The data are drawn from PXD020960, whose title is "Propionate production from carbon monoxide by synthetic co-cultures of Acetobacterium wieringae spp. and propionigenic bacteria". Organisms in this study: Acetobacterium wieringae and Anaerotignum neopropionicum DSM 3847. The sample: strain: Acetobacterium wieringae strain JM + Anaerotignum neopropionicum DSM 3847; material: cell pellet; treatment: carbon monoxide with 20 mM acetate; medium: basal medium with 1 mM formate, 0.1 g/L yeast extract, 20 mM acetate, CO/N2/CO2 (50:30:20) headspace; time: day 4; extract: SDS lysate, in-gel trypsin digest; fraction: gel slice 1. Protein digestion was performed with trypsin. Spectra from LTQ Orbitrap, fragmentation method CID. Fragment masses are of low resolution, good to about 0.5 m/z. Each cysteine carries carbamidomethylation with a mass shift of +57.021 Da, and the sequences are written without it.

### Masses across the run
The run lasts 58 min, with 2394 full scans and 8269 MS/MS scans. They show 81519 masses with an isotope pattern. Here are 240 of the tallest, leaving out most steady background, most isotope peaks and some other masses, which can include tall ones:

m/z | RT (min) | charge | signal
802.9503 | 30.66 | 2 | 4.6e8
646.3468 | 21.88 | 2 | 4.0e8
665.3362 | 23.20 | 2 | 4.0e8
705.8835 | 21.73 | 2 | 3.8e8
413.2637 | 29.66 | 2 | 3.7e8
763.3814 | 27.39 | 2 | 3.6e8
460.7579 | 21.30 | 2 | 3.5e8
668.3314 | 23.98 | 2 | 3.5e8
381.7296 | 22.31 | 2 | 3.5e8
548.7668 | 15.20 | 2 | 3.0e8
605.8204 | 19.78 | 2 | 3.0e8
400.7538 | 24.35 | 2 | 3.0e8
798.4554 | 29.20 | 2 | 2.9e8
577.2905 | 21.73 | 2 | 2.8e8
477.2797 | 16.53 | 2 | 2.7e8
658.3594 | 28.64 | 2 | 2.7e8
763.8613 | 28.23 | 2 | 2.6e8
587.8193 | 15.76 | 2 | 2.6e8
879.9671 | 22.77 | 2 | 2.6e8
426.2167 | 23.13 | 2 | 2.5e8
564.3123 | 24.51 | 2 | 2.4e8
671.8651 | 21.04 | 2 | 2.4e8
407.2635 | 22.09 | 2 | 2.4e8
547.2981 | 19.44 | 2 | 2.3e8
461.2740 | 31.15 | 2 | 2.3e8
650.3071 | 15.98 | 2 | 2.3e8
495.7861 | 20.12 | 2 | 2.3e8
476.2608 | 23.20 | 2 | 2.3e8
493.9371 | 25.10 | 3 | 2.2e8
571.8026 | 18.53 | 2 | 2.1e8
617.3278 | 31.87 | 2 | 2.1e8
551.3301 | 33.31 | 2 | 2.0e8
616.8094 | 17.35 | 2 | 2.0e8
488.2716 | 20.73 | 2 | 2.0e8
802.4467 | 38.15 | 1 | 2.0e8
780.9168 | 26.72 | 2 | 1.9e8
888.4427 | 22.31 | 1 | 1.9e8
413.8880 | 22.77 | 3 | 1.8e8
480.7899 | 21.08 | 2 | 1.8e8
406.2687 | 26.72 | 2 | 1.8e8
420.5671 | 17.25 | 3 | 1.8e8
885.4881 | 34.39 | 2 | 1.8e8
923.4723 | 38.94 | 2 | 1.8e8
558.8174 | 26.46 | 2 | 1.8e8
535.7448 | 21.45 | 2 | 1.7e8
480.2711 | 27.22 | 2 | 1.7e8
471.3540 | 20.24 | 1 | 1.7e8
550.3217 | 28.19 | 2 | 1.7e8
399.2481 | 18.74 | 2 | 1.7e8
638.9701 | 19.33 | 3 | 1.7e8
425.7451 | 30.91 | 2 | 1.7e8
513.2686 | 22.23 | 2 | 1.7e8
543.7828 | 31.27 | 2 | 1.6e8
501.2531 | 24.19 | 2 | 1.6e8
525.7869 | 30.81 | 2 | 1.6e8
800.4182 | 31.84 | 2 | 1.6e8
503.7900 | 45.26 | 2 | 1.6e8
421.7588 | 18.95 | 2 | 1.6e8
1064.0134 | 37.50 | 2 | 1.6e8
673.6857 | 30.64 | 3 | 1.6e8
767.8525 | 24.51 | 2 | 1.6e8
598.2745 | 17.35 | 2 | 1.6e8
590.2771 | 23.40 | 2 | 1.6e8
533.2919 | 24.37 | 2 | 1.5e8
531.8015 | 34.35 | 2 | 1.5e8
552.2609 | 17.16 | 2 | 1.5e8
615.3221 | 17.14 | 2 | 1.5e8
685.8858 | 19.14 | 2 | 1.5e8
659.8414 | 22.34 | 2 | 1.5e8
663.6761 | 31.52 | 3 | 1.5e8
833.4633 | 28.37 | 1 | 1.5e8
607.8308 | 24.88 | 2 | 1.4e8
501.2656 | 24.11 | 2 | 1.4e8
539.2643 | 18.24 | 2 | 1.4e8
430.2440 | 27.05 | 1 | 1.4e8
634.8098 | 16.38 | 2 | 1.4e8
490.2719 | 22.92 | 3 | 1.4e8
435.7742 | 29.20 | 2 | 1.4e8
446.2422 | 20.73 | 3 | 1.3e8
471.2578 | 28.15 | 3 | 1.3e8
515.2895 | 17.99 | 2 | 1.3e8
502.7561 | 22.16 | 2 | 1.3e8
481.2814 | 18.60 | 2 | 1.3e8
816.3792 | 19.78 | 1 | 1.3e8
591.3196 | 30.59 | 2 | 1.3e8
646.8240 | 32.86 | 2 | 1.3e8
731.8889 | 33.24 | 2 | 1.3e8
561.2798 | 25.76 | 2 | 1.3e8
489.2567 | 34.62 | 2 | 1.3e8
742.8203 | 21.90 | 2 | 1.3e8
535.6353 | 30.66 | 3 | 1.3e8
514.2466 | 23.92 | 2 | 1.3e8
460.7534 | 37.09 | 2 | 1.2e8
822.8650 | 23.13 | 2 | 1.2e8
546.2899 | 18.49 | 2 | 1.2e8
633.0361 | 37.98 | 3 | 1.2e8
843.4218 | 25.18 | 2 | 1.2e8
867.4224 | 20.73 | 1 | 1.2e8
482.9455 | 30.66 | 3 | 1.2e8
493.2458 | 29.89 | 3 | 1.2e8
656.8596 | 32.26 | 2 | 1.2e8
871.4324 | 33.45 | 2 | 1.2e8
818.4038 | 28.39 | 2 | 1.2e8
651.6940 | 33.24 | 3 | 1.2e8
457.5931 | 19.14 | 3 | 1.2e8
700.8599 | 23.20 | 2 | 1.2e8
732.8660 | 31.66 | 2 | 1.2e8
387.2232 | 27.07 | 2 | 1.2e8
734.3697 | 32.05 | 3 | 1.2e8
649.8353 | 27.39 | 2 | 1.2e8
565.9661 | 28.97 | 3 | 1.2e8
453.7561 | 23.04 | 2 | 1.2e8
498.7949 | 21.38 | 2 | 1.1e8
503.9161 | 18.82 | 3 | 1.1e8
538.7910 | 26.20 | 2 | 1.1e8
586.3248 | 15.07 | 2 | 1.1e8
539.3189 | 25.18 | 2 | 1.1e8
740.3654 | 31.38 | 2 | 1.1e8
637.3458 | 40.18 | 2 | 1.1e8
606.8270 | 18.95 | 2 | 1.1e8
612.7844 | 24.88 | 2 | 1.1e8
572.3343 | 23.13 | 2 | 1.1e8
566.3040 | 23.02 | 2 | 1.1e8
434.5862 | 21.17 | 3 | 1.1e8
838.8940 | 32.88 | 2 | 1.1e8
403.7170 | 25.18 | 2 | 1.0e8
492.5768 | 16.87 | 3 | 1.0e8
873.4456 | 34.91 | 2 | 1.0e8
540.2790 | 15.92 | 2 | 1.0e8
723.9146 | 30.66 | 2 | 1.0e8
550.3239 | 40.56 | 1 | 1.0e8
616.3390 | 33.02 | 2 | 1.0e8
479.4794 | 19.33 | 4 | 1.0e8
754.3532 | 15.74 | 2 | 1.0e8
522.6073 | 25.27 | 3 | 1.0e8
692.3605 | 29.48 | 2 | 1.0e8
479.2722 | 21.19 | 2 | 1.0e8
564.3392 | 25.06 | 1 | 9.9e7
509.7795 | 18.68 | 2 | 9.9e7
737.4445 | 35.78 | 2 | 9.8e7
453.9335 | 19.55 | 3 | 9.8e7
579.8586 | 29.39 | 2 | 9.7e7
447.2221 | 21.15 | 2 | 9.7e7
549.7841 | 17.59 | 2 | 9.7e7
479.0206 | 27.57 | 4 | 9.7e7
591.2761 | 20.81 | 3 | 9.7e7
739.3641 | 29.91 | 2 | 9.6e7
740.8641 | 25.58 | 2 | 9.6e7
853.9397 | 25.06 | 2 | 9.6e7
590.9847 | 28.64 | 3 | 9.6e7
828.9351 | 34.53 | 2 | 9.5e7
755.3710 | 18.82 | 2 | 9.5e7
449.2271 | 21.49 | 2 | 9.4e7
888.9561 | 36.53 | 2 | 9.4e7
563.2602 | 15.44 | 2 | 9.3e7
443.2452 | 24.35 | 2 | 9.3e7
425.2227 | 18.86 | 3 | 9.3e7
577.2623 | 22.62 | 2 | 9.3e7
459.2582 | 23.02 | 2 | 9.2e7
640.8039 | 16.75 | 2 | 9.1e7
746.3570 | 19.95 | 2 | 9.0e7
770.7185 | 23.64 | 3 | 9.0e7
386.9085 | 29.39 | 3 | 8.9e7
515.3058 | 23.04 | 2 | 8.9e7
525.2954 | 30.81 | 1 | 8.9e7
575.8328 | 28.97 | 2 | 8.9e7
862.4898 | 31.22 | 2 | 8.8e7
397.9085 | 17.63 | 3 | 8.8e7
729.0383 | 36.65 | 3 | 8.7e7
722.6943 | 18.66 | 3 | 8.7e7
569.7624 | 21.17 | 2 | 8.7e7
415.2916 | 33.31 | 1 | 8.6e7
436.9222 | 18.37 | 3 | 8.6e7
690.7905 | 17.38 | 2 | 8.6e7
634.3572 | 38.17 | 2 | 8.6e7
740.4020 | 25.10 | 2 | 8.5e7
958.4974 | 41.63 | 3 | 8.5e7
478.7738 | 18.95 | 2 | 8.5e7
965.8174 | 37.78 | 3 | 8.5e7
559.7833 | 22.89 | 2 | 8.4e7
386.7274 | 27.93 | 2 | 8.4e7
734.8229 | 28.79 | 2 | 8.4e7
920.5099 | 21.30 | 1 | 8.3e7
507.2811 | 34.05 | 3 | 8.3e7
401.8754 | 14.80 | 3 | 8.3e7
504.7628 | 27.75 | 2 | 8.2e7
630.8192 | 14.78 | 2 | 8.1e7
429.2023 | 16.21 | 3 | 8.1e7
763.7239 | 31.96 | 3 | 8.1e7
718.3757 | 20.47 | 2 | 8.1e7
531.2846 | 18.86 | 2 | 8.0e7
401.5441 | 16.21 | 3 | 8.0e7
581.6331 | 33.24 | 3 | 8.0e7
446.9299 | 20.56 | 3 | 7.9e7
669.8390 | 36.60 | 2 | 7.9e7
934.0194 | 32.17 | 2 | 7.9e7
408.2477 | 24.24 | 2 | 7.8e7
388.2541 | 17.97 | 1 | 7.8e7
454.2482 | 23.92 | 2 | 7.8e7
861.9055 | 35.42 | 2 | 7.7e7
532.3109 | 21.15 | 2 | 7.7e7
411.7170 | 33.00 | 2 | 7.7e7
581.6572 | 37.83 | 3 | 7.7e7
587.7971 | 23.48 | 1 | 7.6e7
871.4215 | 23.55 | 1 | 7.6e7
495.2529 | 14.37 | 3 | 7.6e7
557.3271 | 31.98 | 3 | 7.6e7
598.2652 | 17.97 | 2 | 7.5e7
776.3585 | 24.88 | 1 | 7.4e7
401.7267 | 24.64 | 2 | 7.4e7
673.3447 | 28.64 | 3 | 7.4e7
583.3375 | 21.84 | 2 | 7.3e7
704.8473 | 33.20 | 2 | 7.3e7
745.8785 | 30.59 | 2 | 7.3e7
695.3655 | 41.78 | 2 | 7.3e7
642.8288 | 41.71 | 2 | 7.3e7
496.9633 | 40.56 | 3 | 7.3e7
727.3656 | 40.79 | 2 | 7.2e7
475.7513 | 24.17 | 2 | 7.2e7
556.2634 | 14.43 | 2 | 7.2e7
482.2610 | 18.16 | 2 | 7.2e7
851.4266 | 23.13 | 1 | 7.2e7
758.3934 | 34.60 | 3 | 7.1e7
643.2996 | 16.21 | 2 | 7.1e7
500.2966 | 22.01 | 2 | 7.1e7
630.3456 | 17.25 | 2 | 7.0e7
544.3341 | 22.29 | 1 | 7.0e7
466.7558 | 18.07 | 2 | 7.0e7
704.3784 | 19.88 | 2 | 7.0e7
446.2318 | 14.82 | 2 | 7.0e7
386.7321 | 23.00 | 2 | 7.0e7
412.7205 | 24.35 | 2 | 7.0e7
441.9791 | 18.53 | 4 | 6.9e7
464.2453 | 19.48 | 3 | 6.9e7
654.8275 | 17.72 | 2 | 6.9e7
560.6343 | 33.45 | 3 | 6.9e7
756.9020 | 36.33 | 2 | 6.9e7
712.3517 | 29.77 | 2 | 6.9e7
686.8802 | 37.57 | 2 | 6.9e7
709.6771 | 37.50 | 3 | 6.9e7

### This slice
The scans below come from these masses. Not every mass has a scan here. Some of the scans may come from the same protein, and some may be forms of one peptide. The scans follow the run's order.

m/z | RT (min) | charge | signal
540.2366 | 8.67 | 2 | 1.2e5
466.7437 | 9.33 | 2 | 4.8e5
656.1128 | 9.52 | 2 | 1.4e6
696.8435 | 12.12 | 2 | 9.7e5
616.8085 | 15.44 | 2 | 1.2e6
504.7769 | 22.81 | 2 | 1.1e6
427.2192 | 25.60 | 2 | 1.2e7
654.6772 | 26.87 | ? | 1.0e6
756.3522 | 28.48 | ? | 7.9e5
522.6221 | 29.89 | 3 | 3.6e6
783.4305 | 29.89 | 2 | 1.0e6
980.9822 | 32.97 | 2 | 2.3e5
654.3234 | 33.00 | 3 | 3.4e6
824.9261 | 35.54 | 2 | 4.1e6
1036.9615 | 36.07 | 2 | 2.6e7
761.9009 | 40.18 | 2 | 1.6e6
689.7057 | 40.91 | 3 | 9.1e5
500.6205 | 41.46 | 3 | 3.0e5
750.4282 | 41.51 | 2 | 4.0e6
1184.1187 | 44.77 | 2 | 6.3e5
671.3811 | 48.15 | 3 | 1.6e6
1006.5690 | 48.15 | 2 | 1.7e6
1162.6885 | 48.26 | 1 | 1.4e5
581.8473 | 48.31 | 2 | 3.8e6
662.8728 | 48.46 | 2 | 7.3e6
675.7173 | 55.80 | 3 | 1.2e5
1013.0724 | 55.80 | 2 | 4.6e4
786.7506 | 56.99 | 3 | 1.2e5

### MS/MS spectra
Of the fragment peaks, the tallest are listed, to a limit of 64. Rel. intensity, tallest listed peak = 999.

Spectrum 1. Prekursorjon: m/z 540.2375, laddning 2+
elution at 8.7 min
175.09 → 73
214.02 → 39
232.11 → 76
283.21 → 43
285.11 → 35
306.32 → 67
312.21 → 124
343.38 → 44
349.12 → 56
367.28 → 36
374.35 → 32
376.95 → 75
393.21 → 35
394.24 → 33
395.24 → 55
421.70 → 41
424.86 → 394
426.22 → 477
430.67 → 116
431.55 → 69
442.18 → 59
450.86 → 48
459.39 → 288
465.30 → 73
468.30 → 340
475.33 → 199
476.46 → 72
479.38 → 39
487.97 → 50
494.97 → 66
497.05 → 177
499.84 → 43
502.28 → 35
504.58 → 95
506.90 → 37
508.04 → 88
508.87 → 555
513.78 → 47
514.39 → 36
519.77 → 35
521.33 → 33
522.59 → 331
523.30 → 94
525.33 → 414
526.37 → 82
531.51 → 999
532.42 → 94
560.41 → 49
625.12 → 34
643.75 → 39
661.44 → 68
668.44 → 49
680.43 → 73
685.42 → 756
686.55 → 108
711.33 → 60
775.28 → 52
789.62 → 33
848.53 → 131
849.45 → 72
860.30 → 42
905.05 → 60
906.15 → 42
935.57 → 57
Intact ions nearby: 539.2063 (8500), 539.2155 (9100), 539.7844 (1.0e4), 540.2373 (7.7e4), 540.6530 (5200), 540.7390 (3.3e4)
Identified fragments: y1 = 175.09, y2 = 312.21, y3 = 426.22, y4 = 525.33, y5 = 685.42, y6 = 848.53, y6++ = 424.86, y7++ = 468.30, y8++ = 497.05, b3 = 232.11, b4 = 395.24, y7-H2O++ = 459.39, b3-H2O = 214.02, precursor-H2O++ = 531.51, y4 isotope = 526.37, y5 isotope = 686.55, y6 isotope = 849.45
First choice: SGSYCVNHR
P(correct): 0.99
Protein: Small ribosomal subunit protein uS2 (rpsB, A0A1F2PE05)

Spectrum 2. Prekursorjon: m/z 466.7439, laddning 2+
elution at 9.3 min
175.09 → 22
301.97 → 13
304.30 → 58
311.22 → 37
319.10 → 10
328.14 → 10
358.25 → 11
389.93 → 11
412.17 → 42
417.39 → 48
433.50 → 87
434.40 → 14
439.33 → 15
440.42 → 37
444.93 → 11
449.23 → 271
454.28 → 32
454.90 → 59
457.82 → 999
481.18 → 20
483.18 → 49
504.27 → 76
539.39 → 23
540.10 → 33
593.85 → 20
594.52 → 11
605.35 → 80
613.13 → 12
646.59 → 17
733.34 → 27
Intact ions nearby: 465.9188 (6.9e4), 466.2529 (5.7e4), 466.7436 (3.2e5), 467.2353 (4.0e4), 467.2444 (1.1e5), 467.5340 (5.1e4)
Identified fragments: y1 = 175.09, y2 = 304.30, y3 = 417.39, y4 = 504.27, y5 = 605.35, y6 = 733.34, b3-NH3 = 311.22, b4-NH3 = 412.17, precursor-H2O++ = 457.82
First choice: QAQTSIER
P(correct): 0.99
Protein: Small ribosomal subunit protein uS2 (rpsB, A0A1F2PE05)

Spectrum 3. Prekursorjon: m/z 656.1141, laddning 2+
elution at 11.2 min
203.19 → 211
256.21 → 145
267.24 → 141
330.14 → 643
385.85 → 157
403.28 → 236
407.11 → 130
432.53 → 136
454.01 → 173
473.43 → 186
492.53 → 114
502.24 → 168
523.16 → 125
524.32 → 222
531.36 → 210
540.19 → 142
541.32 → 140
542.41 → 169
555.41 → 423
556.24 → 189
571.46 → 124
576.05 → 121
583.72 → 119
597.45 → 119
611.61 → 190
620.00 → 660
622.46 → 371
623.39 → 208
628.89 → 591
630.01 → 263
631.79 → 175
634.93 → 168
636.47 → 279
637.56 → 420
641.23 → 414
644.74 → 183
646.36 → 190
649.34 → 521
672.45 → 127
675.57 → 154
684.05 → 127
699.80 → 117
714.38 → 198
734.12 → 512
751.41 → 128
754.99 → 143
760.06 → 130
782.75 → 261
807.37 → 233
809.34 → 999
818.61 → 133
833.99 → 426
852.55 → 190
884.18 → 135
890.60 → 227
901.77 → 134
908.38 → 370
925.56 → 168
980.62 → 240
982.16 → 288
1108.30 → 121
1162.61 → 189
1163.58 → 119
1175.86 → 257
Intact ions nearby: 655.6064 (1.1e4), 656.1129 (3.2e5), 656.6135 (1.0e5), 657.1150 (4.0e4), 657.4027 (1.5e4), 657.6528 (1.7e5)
Identified fragments: no assignments
First choice: unassigned

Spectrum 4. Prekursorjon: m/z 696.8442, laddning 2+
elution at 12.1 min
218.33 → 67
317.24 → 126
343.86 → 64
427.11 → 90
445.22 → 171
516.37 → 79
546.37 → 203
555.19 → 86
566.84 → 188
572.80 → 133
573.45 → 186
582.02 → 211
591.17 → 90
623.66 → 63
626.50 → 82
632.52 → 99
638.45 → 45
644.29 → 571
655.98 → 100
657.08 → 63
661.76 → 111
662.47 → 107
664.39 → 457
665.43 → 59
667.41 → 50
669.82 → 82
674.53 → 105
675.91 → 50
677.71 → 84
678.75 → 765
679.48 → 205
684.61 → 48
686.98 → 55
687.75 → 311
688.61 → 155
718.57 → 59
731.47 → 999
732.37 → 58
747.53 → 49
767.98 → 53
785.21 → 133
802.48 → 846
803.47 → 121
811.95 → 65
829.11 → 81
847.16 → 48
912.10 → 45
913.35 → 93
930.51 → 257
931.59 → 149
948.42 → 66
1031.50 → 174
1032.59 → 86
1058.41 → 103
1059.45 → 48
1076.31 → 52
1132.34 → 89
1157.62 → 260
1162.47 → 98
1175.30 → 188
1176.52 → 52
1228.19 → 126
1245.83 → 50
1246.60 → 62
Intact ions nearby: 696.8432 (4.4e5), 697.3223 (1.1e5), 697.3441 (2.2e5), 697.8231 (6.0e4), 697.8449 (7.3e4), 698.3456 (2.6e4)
Identified fragments: y2 = 218.33, y3 = 317.24, y5 = 546.37, y6 = 674.53, y7 = 731.47, y8 = 802.48, y9 = 930.51, y10 = 1031.50, y10++ = 516.37, y11 = 1162.47, y11++ = 582.02, y12++ = 632.52, b5 = 591.17, b9 = 948.42, y11-H2O++ = 572.80, b6-H2O = 644.29, b10-H2O = 1058.41, b11-H2O = 1157.62, b4-H2O or y4 = 445.22, precursor-H2O++ = 687.75, y7 isotope = 732.37, y8 isotope = 803.47, y9 isotope = 931.59, y10 isotope = 1032.59
First choice: ETMTQAGQTQVAK
P(correct): 0.99
Protein: Methionine synthase (LNN31_03705, A0ABY6HG85)

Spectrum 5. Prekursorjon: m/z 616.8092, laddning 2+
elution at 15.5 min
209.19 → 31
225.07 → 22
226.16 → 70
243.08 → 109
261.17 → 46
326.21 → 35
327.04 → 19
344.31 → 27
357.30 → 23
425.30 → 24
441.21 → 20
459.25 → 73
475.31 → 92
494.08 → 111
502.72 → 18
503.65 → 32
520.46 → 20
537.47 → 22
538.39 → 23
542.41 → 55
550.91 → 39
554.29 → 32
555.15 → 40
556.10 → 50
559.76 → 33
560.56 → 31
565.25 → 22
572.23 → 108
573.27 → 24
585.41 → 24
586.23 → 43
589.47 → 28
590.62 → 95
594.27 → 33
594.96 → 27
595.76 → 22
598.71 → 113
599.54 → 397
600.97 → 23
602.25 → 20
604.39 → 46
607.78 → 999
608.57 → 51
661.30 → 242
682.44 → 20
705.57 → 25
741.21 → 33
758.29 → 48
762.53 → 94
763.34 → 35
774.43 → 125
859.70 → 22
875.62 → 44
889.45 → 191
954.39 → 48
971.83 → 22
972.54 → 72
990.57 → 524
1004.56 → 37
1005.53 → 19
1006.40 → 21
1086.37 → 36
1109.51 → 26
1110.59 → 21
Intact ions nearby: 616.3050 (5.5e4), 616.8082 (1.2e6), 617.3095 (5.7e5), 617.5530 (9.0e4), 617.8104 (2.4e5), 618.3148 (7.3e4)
Identified fragments: y2 = 261.17, y4 = 475.31, y5 = 604.39, y6 = 661.30, y7 = 774.43, y8 = 889.45, y9 = 990.57, y10++ = 559.76, b2 = 243.08, b4 = 459.25, b5 = 572.23, b7 = 758.29, y3-NH3 = 357.30, y5-H2O = 586.23, b2-H2O = 225.07, b2-NH3 = 226.16, b3-H2O = 326.21, b4-H2O = 441.21, b5-H2O = 554.29, b5-NH3 = 555.15, b7-NH3 = 741.21, b9-H2O = 954.39, precursor-H2O++ = 607.78, b5 isotope = 573.27
First choice: NQTDIGETINK
P(correct): 0.99
Protein: site-specific DNA-methyltransferase (adenine-specific) (FXB42_12670, A0A5D0WJF5)

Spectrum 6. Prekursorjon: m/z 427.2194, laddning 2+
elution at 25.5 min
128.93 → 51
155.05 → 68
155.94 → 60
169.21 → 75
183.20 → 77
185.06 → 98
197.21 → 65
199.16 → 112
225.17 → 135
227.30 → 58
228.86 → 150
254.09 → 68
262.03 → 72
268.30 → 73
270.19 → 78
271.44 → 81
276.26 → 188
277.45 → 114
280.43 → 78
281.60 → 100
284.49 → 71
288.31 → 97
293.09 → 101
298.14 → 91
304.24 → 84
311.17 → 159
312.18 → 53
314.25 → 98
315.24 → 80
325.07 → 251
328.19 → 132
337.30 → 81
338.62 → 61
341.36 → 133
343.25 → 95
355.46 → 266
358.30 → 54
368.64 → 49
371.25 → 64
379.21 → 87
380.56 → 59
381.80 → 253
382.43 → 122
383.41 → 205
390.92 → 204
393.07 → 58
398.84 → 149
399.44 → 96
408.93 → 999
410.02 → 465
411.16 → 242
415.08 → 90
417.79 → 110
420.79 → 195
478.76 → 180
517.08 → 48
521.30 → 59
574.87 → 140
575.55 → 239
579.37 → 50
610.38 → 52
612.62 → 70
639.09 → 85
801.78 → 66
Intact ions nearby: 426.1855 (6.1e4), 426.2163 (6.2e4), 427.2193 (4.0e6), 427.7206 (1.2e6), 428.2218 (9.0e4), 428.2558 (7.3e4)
Identified fragments: no assignments
First choice: no peptide assigned

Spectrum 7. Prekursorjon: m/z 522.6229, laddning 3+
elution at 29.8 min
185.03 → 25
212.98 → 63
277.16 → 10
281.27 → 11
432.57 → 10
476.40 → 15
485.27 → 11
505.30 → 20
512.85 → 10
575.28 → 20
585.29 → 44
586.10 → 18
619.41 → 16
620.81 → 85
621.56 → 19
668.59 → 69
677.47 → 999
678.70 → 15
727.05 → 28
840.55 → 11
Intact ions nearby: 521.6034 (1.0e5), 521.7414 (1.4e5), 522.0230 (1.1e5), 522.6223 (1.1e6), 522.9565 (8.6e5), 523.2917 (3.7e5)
Identified fragments: y6 = 668.59, y8 = 840.55, y11++ = 585.29, y12++ = 620.81, y13++ = 677.47, y14++ = 727.05
First choice: IVLATVEGDVHDIGK
P(correct): 0.99
Protein: Methionine synthase (LNN31_03705, A0ABY6HG85)

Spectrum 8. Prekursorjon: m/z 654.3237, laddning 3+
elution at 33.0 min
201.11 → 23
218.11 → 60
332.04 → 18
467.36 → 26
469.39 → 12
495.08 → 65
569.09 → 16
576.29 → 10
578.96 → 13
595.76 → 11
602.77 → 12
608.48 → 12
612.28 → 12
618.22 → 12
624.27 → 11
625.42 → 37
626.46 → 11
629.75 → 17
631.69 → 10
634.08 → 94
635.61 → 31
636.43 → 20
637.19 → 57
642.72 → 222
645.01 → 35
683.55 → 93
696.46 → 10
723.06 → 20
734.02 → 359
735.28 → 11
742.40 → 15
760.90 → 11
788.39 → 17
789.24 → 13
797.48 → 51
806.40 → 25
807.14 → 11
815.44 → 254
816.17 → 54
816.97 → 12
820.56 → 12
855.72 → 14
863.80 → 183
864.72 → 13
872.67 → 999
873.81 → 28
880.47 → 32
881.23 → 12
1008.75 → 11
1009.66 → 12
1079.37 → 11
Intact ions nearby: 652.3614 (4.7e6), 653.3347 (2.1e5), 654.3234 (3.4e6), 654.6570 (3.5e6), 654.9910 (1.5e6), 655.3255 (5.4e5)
Identified fragments: y8 = 797.48, y12++ = 634.08, y13++ = 683.55, y14++ = 734.02, y17+++ = 635.61, b4 = 495.08, y2-NH3 = 201.11, y15++ or b15++ = 815.44, y16++ or b16++ = 872.67
First choice: GCNYTVEQLVTAGVHNAK
P(correct): 0.99
Protein: Methionine synthase (LNN31_03705, A0ABY6HG85)

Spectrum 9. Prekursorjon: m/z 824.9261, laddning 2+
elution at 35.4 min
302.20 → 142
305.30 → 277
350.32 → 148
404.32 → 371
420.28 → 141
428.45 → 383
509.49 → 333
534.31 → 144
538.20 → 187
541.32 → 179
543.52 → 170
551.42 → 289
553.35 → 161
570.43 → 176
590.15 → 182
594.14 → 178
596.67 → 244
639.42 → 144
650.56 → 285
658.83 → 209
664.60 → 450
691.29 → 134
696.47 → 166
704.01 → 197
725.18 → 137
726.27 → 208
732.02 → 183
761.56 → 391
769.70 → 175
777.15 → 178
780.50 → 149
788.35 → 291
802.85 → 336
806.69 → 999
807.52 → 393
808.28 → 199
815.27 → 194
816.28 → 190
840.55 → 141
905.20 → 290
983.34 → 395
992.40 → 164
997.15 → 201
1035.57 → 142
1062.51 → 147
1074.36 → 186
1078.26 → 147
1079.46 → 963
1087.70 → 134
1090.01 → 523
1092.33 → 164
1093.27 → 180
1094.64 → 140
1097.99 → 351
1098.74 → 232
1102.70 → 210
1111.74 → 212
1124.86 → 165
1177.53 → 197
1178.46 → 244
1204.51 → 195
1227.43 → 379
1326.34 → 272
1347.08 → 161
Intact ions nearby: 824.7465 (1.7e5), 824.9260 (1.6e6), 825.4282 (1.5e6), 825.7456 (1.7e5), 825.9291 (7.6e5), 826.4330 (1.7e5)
Identified fragments: y3 = 305.30, y4 = 404.32, y5 = 551.42, y6 = 664.60, y9 = 1035.57, y13++ = 704.01, b10 = 1098.74, y9-H2O++ = 509.49
First choice: ELAENGEEILFVGTK
P(correct): 0.99
Protein: Small ribosomal subunit protein uS2 (rpsB, A0A1F2PE05)

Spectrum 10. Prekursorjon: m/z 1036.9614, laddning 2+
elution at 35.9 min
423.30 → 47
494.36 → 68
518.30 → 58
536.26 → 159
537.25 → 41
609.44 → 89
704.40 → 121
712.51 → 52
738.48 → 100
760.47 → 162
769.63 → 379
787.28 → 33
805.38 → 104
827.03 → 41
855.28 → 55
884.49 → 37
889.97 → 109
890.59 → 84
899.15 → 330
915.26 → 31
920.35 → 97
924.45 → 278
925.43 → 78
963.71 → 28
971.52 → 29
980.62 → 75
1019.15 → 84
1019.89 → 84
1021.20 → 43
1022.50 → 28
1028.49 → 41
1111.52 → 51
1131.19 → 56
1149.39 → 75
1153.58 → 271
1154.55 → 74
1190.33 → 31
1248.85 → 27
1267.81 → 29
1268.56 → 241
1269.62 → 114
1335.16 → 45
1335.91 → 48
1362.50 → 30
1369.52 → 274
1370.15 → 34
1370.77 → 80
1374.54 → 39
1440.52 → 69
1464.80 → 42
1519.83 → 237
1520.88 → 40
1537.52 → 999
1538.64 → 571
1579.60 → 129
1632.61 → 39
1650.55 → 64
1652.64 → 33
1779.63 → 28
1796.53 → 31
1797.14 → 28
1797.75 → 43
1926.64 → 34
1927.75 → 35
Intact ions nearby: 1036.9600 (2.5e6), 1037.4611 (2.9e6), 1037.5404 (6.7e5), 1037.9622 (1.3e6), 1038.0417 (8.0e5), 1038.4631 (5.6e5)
Identified fragments: no assignments
First choice: no confident match

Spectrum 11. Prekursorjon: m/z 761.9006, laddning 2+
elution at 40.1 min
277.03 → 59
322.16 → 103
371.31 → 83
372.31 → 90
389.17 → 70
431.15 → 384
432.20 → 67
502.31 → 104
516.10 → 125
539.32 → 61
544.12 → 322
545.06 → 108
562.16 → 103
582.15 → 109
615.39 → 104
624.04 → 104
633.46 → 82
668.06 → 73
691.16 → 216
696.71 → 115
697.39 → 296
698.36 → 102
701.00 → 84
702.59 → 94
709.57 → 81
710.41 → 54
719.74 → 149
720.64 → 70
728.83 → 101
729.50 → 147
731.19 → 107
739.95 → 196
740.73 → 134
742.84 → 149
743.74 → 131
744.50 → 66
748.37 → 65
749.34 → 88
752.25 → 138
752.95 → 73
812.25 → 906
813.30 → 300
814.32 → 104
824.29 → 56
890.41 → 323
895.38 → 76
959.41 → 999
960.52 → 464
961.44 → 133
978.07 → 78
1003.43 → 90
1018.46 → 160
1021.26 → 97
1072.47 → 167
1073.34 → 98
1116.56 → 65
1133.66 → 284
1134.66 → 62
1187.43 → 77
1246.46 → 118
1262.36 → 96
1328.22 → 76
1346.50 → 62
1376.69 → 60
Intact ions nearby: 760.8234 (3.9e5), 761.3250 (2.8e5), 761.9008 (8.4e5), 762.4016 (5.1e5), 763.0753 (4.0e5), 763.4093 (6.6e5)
Identified fragments: y3 = 389.17, y4 = 502.31, y5 = 615.39, y8 = 890.41, y9 = 961.44, y10 = 1018.46, y12 = 1246.46, y12++ = 624.04, b2 = 277.03, b5 = 562.16, b13 = 1376.69, b5-H2O = 544.12, b10-H2O = 1003.43, precursor-H2O++ = 752.95, b5-H2O isotope = 545.06
First choice: LYLDGAMGSLLQNK
P(correct): 0.99
Protein: Methionine synthase (LNN31_03705, A0ABY6HG85)

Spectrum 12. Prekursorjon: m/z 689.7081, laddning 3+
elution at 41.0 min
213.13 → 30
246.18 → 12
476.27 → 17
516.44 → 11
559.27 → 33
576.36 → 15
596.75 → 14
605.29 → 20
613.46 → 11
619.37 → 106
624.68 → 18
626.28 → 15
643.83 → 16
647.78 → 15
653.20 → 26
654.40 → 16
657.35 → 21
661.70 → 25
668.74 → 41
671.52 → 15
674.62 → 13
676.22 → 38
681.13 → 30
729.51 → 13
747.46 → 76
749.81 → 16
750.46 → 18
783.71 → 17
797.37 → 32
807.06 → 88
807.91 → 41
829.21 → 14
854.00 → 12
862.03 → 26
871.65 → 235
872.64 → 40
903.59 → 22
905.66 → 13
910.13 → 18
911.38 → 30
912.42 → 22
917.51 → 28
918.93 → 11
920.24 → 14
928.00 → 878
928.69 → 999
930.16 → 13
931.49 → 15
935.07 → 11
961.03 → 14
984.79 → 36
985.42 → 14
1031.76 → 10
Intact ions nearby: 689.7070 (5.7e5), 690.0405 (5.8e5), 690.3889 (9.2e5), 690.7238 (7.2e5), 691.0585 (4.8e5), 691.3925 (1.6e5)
Identified fragments: y12++ = 668.74, y14++ = 807.06, y15++ = 871.65, y16++ = 928.00, y16+++ = 619.37, y17++ = 984.79, b2 = 213.13, b16++ = 911.38
First choice: VILENYGYEIVDLGKDVK
P(correct): 0.99
Protein: Methionine synthase (LNN31_03705, A0ABY6HG85)

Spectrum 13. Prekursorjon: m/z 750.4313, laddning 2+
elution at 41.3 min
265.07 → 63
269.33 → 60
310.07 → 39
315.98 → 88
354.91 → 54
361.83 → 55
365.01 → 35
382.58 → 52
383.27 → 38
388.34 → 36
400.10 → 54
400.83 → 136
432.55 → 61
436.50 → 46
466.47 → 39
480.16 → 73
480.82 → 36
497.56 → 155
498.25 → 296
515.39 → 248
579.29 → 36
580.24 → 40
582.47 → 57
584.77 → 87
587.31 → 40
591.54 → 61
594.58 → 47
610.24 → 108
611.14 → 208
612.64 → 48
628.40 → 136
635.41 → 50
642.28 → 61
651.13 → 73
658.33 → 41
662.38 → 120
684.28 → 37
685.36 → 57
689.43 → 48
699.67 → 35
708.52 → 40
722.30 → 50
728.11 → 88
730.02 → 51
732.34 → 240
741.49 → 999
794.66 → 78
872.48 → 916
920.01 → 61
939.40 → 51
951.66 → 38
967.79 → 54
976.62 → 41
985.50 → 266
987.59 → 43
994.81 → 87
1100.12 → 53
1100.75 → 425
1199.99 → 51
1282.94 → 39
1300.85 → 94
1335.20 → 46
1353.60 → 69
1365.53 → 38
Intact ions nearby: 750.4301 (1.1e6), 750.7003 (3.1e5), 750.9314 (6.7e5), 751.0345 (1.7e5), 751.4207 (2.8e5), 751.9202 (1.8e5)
Identified fragments: y6 = 662.38, y7++ = 388.34, y8 = 872.48, y10 = 1100.75, y12 = 1300.85, y12++ = 651.13, b6 = 628.40, b4-NH3 = 383.27, b5-NH3 = 498.25, b6-H2O = 610.24, b6-NH3 = 611.14, b7-NH3 = 708.52, y5 or b5 = 515.39, b9 or y9 = 985.50, precursor-H2O++ = 741.49
First choice: QATVDLPLFPVTAK
P(correct): 0.99
Protein: Methionine synthase (LNN31_03705, A0ABY6HG85)

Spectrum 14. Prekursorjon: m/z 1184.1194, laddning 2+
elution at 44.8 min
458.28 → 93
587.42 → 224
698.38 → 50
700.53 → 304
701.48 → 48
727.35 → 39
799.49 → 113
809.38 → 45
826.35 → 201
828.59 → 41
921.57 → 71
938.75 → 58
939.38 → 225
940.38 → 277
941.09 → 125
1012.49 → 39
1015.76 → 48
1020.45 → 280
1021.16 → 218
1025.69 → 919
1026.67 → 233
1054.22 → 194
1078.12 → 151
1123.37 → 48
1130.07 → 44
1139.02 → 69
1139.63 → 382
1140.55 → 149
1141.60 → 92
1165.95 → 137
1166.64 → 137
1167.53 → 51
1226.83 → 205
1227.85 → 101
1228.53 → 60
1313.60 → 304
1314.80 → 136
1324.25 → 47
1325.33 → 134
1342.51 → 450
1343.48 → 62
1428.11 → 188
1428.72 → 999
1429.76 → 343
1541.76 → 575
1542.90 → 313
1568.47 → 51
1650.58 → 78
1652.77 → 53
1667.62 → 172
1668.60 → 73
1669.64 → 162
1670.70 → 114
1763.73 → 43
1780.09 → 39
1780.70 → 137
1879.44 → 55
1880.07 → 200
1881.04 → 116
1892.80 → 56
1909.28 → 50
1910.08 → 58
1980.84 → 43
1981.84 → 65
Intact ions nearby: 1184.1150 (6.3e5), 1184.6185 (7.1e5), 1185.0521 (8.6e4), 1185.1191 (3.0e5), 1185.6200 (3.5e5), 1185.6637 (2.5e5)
Identified fragments: y4 = 458.28, y5 = 587.42, y6 = 700.53, y7 = 799.49, y9 = 1025.69, y10 = 1139.63, y11 = 1226.83, y12 = 1313.60, y13 = 1428.72, y14 = 1541.76, y15 = 1669.64, y17 = 1880.07, y17++ = 940.38, y18++ = 1020.45, y19++ = 1078.12, b6 = 698.38, b7 = 826.35, b8 = 939.38, b9 = 1054.22, b11 = 1228.53, b12 = 1342.51, b14 = 1568.47, b15 = 1667.62, b16 = 1780.70, b18 = 1980.84, y15-NH3 = 1652.77, b7-NH3 = 809.38, b8-H2O = 921.57, b10-H2O = 1123.37, b15-NH3 = 1650.58, b16-NH3 = 1763.73, b17-NH3 = 1892.80, y6 isotope = 701.48, y9 isotope = 1026.67, y10 isotope = 1140.55, y11 isotope = 1227.85, y12 isotope = 1314.80, b12 isotope = 1343.48, y13 isotope = 1429.76, y14 isotope = 1542.90, b15 isotope = 1668.60, y15 isotope = 1670.70, y17 isotope = 1881.04, b18 isotope = 1981.84
First choice: LVDCPLQIDSSNPEVIEAVLR
P(correct): 0.99
Protein: Methionine synthase (LNN31_03705, A0ABY6HG85)

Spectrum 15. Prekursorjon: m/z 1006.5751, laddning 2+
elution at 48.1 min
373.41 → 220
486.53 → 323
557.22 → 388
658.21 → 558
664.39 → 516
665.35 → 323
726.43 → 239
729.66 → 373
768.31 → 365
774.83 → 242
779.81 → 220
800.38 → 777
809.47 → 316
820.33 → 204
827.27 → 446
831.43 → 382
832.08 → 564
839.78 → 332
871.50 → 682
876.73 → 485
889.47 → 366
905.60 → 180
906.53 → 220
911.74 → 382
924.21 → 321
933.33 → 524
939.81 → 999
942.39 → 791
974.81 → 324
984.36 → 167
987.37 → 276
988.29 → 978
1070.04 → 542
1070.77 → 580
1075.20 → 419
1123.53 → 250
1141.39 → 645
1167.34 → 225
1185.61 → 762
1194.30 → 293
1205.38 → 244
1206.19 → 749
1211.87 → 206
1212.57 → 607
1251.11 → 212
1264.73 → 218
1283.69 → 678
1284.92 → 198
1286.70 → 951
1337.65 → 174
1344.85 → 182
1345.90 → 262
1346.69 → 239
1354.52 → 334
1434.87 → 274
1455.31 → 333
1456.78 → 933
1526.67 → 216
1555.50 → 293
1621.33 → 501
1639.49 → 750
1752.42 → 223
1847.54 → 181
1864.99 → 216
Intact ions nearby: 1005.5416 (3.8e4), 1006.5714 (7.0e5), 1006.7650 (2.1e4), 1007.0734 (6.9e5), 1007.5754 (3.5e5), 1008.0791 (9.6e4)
Identified fragments: y3 = 373.41, y4 = 486.53, y5 = 557.22, y6 = 658.21, y8 = 800.38, y9 = 871.50, y11 = 1070.77, y12 = 1185.61, y13 = 1286.70, y15 = 1456.78, b7 = 726.43, b8 = 827.27, b11 = 1141.39, b12 = 1212.57, b13 = 1283.69, b14 = 1354.52, b16 = 1526.67, y18-H2O++ = 905.60, b8-H2O = 809.47, b11-H2O = 1123.53, b14-NH3 = 1337.65, b9 or y10 = 942.39
First choice: AIIEEGLTDQAAAATAILLK
P(correct): 0.99
Protein: Methionine synthase (LNN31_03705, A0ABY6HG85)

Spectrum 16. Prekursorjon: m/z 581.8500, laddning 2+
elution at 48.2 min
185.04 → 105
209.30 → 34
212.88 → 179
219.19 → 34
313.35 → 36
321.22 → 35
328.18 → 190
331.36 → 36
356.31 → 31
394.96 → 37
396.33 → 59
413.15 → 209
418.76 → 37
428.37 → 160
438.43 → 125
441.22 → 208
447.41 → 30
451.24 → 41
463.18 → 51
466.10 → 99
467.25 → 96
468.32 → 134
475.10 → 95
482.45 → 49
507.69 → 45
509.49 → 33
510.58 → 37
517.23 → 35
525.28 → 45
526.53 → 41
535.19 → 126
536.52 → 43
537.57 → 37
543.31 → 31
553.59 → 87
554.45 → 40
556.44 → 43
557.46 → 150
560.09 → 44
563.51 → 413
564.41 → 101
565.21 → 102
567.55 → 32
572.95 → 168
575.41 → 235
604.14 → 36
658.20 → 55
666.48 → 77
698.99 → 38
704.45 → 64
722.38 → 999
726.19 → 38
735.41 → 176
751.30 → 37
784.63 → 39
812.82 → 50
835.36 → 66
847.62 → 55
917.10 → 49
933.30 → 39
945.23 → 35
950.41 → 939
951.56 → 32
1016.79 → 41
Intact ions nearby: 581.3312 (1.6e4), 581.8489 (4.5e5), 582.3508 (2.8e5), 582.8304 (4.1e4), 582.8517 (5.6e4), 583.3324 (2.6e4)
Identified fragments: y3 = 331.36, y4 = 428.37, y5 = 575.41, y6 = 722.38, y7 = 835.36, y8 = 950.41, b2 = 212.88, b3 = 328.18, b4 = 441.22, b6 = 735.41, a2 = 185.04, a4 = 413.15, precursor-H2O++ = 572.95, y8 isotope = 951.56
First choice: VIDIFFPIAK
P(correct): 0.99
Protein: V-type ATP synthase alpha chain (atpA_1, A0A1F2PL81)

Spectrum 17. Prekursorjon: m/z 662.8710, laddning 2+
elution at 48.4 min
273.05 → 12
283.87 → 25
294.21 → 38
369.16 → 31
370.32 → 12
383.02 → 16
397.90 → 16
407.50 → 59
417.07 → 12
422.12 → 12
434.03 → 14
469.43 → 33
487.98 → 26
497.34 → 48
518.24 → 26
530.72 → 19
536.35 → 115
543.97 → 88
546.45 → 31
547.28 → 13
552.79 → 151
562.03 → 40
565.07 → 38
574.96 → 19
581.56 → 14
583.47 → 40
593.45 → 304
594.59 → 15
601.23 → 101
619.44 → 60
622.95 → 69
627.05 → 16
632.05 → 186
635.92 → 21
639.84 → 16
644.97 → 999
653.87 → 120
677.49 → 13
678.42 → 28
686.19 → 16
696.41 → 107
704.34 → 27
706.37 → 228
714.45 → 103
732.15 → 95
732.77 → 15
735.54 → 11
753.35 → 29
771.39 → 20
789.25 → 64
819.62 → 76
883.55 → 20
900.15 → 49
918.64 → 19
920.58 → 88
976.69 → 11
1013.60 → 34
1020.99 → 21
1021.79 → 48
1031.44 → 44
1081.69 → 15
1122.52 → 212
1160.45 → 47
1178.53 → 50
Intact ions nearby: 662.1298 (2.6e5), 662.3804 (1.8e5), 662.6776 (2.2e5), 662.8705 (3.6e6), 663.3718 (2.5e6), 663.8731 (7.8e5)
Identified fragments: y2 = 294.21, y3 = 407.50, y4 = 536.35, y5 = 593.45, y6 = 706.37, y7 = 819.62, y8 = 920.58, y9 = 1021.79, y10 = 1122.52, y10++ = 562.03, b6 = 619.44, b7 = 732.15, b10 = 1031.44, b11 = 1178.53, y4-H2O = 518.24, y10-H2O++ = 552.79, b6-H2O = 601.23, b7-H2O = 714.45, b8-H2O = 771.39, b10-H2O = 1013.60, precursor-H2O++ = 653.87, y5 isotope = 594.59
First choice: TTTTTLLGELFK
P(correct): 0.70
Alternative assignments: TTTTTLLGEIFK 0.30
The I/L forms fit the peaks equally well.
Protein: UDP-N-acetylmuramoylalanine--D-glutamate ligase (murD_2, A0A1F2PHG4)

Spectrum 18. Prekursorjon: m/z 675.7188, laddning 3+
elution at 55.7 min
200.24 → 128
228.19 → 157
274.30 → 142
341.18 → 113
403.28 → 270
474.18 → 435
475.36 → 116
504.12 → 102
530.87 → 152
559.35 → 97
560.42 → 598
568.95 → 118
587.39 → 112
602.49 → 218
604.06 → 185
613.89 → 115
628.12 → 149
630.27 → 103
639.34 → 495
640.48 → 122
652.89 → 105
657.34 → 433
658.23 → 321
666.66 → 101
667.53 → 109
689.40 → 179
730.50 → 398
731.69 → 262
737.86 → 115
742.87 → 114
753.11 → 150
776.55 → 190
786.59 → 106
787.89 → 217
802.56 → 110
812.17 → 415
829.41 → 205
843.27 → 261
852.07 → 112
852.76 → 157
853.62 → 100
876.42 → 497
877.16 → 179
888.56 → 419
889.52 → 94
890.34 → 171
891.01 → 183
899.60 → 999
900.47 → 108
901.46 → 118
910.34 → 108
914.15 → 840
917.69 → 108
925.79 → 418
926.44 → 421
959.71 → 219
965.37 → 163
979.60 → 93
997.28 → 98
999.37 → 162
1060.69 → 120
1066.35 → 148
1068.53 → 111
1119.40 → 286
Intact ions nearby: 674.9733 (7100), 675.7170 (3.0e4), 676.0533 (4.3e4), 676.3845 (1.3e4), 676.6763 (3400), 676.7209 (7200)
Identified fragments: y2 = 274.30, y3 = 403.28, y4 = 474.18, y5 = 602.49, y6 = 730.50, y8 = 888.56, y9 = 959.71, y10 = 1060.69, y10++ = 530.87, y11++ = 587.39, y15++ = 786.59, y16++ = 843.27, y17++ = 899.60, b2 = 228.19, b3 = 341.18, b8 = 852.76, b15++ = 776.55, b16++ = 812.17, b17++ = 876.42, b18++ = 926.44, b11-H2O++ = 560.42, b12-H2O++ = 604.06, a2 = 200.24, y4 isotope = 475.36, b8 isotope = 853.62, y8 isotope = 889.52
First choice: NILIDALVLTASAQQAEVR
P(correct): 0.99
Protein: Methionine synthase (LNN31_03705, A0ABY6HG85)

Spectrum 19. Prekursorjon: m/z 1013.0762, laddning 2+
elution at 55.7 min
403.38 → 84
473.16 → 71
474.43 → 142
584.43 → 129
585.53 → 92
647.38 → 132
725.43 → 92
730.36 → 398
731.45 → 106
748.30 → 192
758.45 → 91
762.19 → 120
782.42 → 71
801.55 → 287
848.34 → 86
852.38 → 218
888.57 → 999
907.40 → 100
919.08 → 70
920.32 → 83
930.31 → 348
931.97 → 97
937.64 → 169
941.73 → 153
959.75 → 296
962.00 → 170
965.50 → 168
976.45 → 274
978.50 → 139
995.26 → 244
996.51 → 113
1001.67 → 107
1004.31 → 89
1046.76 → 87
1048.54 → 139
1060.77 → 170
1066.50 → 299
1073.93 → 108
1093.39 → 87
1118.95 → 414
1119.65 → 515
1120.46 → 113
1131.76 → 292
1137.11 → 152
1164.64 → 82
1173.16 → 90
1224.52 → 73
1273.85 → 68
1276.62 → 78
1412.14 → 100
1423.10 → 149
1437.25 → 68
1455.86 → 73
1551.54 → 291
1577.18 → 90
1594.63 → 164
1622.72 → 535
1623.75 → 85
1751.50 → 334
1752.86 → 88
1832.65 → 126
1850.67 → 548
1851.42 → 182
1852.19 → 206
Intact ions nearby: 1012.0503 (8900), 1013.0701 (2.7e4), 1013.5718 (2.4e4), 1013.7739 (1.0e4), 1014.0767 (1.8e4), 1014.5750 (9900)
Same neutral mass as scan 18, in a different charge state and at about the same time. The peaks in common include scan 18's b8, y3, y6 and y8.
Identified fragments: y3 = 403.38, y6 = 730.36, y7 = 801.55, y8 = 888.57, b8 = 852.38, b9 = 965.50, b10 = 1066.50, b12 = 1224.52, b15 = 1551.54, b16 = 1622.72, b18 = 1850.67, b10-H2O = 1048.54, b11-H2O = 1119.65, a7 = 725.43, precursor-H2O++ = 1004.31, y6 isotope = 731.45, b11-H2O isotope = 1120.46, b16 isotope = 1623.75
First choice: NILIDALVLTASAQQAEVR
P(correct): 0.99
Protein: Methionine synthase (LNN31_03705, A0ABY6HG85)

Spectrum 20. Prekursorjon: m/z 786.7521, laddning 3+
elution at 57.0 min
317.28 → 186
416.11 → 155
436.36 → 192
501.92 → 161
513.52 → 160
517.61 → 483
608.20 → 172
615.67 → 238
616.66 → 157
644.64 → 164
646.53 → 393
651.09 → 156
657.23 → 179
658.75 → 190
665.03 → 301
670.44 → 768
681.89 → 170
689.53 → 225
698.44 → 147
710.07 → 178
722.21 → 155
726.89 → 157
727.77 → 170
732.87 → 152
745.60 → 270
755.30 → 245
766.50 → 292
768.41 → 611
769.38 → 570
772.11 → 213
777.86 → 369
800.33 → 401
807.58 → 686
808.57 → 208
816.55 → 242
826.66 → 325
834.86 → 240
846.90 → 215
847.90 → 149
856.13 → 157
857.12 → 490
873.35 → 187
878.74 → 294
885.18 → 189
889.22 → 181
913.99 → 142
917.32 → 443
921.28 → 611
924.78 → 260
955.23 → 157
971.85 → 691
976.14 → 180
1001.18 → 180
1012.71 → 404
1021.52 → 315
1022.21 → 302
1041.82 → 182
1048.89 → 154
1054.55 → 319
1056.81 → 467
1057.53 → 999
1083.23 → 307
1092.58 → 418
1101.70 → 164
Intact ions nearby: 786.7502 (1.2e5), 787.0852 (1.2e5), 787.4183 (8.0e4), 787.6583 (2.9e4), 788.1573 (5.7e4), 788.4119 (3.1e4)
Identified fragments: y3 = 317.28, y5 = 517.61, y6 = 646.53, y7 = 745.60, y8 = 816.55, b10 = 1101.70, b11++ = 615.67, b12++ = 665.03, b14++ = 772.11, b15++ = 807.58, b16++ = 857.12, b19++ = 1021.52, b20++ = 1057.53, b21++ = 1092.58
First choice: ANLADKEMLDQVLTAVETVAAR
P(correct): 0.99
Protein: Homoserine dehydrogenase (FXB42_04500, A0A5D0WTC0)

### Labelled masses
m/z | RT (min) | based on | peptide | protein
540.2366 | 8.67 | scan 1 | SGSYCVNHR | rpsB
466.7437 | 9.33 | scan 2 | QAQTSIER | rpsB
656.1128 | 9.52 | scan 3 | unknown | -
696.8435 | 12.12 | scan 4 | ETMTQAGQTQVAK | Methionine synthase (A0ABY6HG85)
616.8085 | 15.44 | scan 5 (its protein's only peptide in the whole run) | NQTDIGETINK | site-specific DNA-methyltransferase (adenine-specific) (A0A5D0WJF5) (rests on one peptide)
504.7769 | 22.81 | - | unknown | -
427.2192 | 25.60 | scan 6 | unknown | -
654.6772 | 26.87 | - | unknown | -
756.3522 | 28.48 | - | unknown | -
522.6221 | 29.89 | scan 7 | IVLATVEGDVHDIGK | Methionine synthase (A0ABY6HG85)
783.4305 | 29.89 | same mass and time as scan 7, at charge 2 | IVLATVEGDVHDIGK | Methionine synthase (A0ABY6HG85)
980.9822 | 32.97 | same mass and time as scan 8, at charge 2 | GCNYTVEQLVTAGVHNAK | Methionine synthase (A0ABY6HG85)
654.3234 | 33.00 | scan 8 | GCNYTVEQLVTAGVHNAK | Methionine synthase (A0ABY6HG85)
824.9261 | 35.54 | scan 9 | ELAENGEEILFVGTK | rpsB
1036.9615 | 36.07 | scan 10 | unknown | -
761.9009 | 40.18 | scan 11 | LYLDGAMGSLLQNK | Methionine synthase (A0ABY6HG85)
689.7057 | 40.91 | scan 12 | VILENYGYEIVDLGKDVK | Methionine synthase (A0ABY6HG85)
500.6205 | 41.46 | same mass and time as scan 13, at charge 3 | QATVDLPLFPVTAK | Methionine synthase (A0ABY6HG85)
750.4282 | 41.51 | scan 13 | QATVDLPLFPVTAK | Methionine synthase (A0ABY6HG85)
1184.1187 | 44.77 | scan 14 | LVDCPLQIDSSNPEVIEAVLR | Methionine synthase (A0ABY6HG85)
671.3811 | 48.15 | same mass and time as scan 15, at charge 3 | AIIEEGLTDQAAAATAILLK | Methionine synthase (A0ABY6HG85)
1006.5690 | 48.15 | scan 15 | AIIEEGLTDQAAAATAILLK | Methionine synthase (A0ABY6HG85)
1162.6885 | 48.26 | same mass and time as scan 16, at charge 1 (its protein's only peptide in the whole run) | VIDIFFPIAK | V-type ATP synthase alpha chain (A0A1F2PL81) (rests on one peptide)
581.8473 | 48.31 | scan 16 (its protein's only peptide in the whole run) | VIDIFFPIAK | V-type ATP synthase alpha chain (A0A1F2PL81) (rests on one peptide)
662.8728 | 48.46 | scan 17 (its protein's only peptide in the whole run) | TTTTTLLGELFK (I or L uncertain) | UDP-N-acetylmuramoylalanine--D-glutamate ligase (A0A1F2PHG4) (rests on one peptide)
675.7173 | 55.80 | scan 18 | NILIDALVLTASAQQAEVR | Methionine synthase (A0ABY6HG85)
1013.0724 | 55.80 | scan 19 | NILIDALVLTASAQQAEVR | Methionine synthase (A0ABY6HG85)
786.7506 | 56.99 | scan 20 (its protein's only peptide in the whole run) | ANLADKEMLDQVLTAVETVAAR | Homoserine dehydrogenase (A0A5D0WTC0) (rests on one peptide)

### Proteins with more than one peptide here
- Scans 1, 2 and 9: 3 peptides of Small ribosomal subunit protein uS2 (rpsB, A0A1F2PE05). These scans cover residues 59-73, 75-82 and 87-95 of its 262 residues.
- Scans 4, 7, 8, 11, 12, 13, 14, 15, 18 and 19: 9 peptides of Methionine synthase (LNN31_03705, A0ABY6HG85). These scans cover residues 12-25, 73-90, 279-292, 377-397, 466-484, 588-607, 656-668, 671-685 and 690-707 of its 788 residues.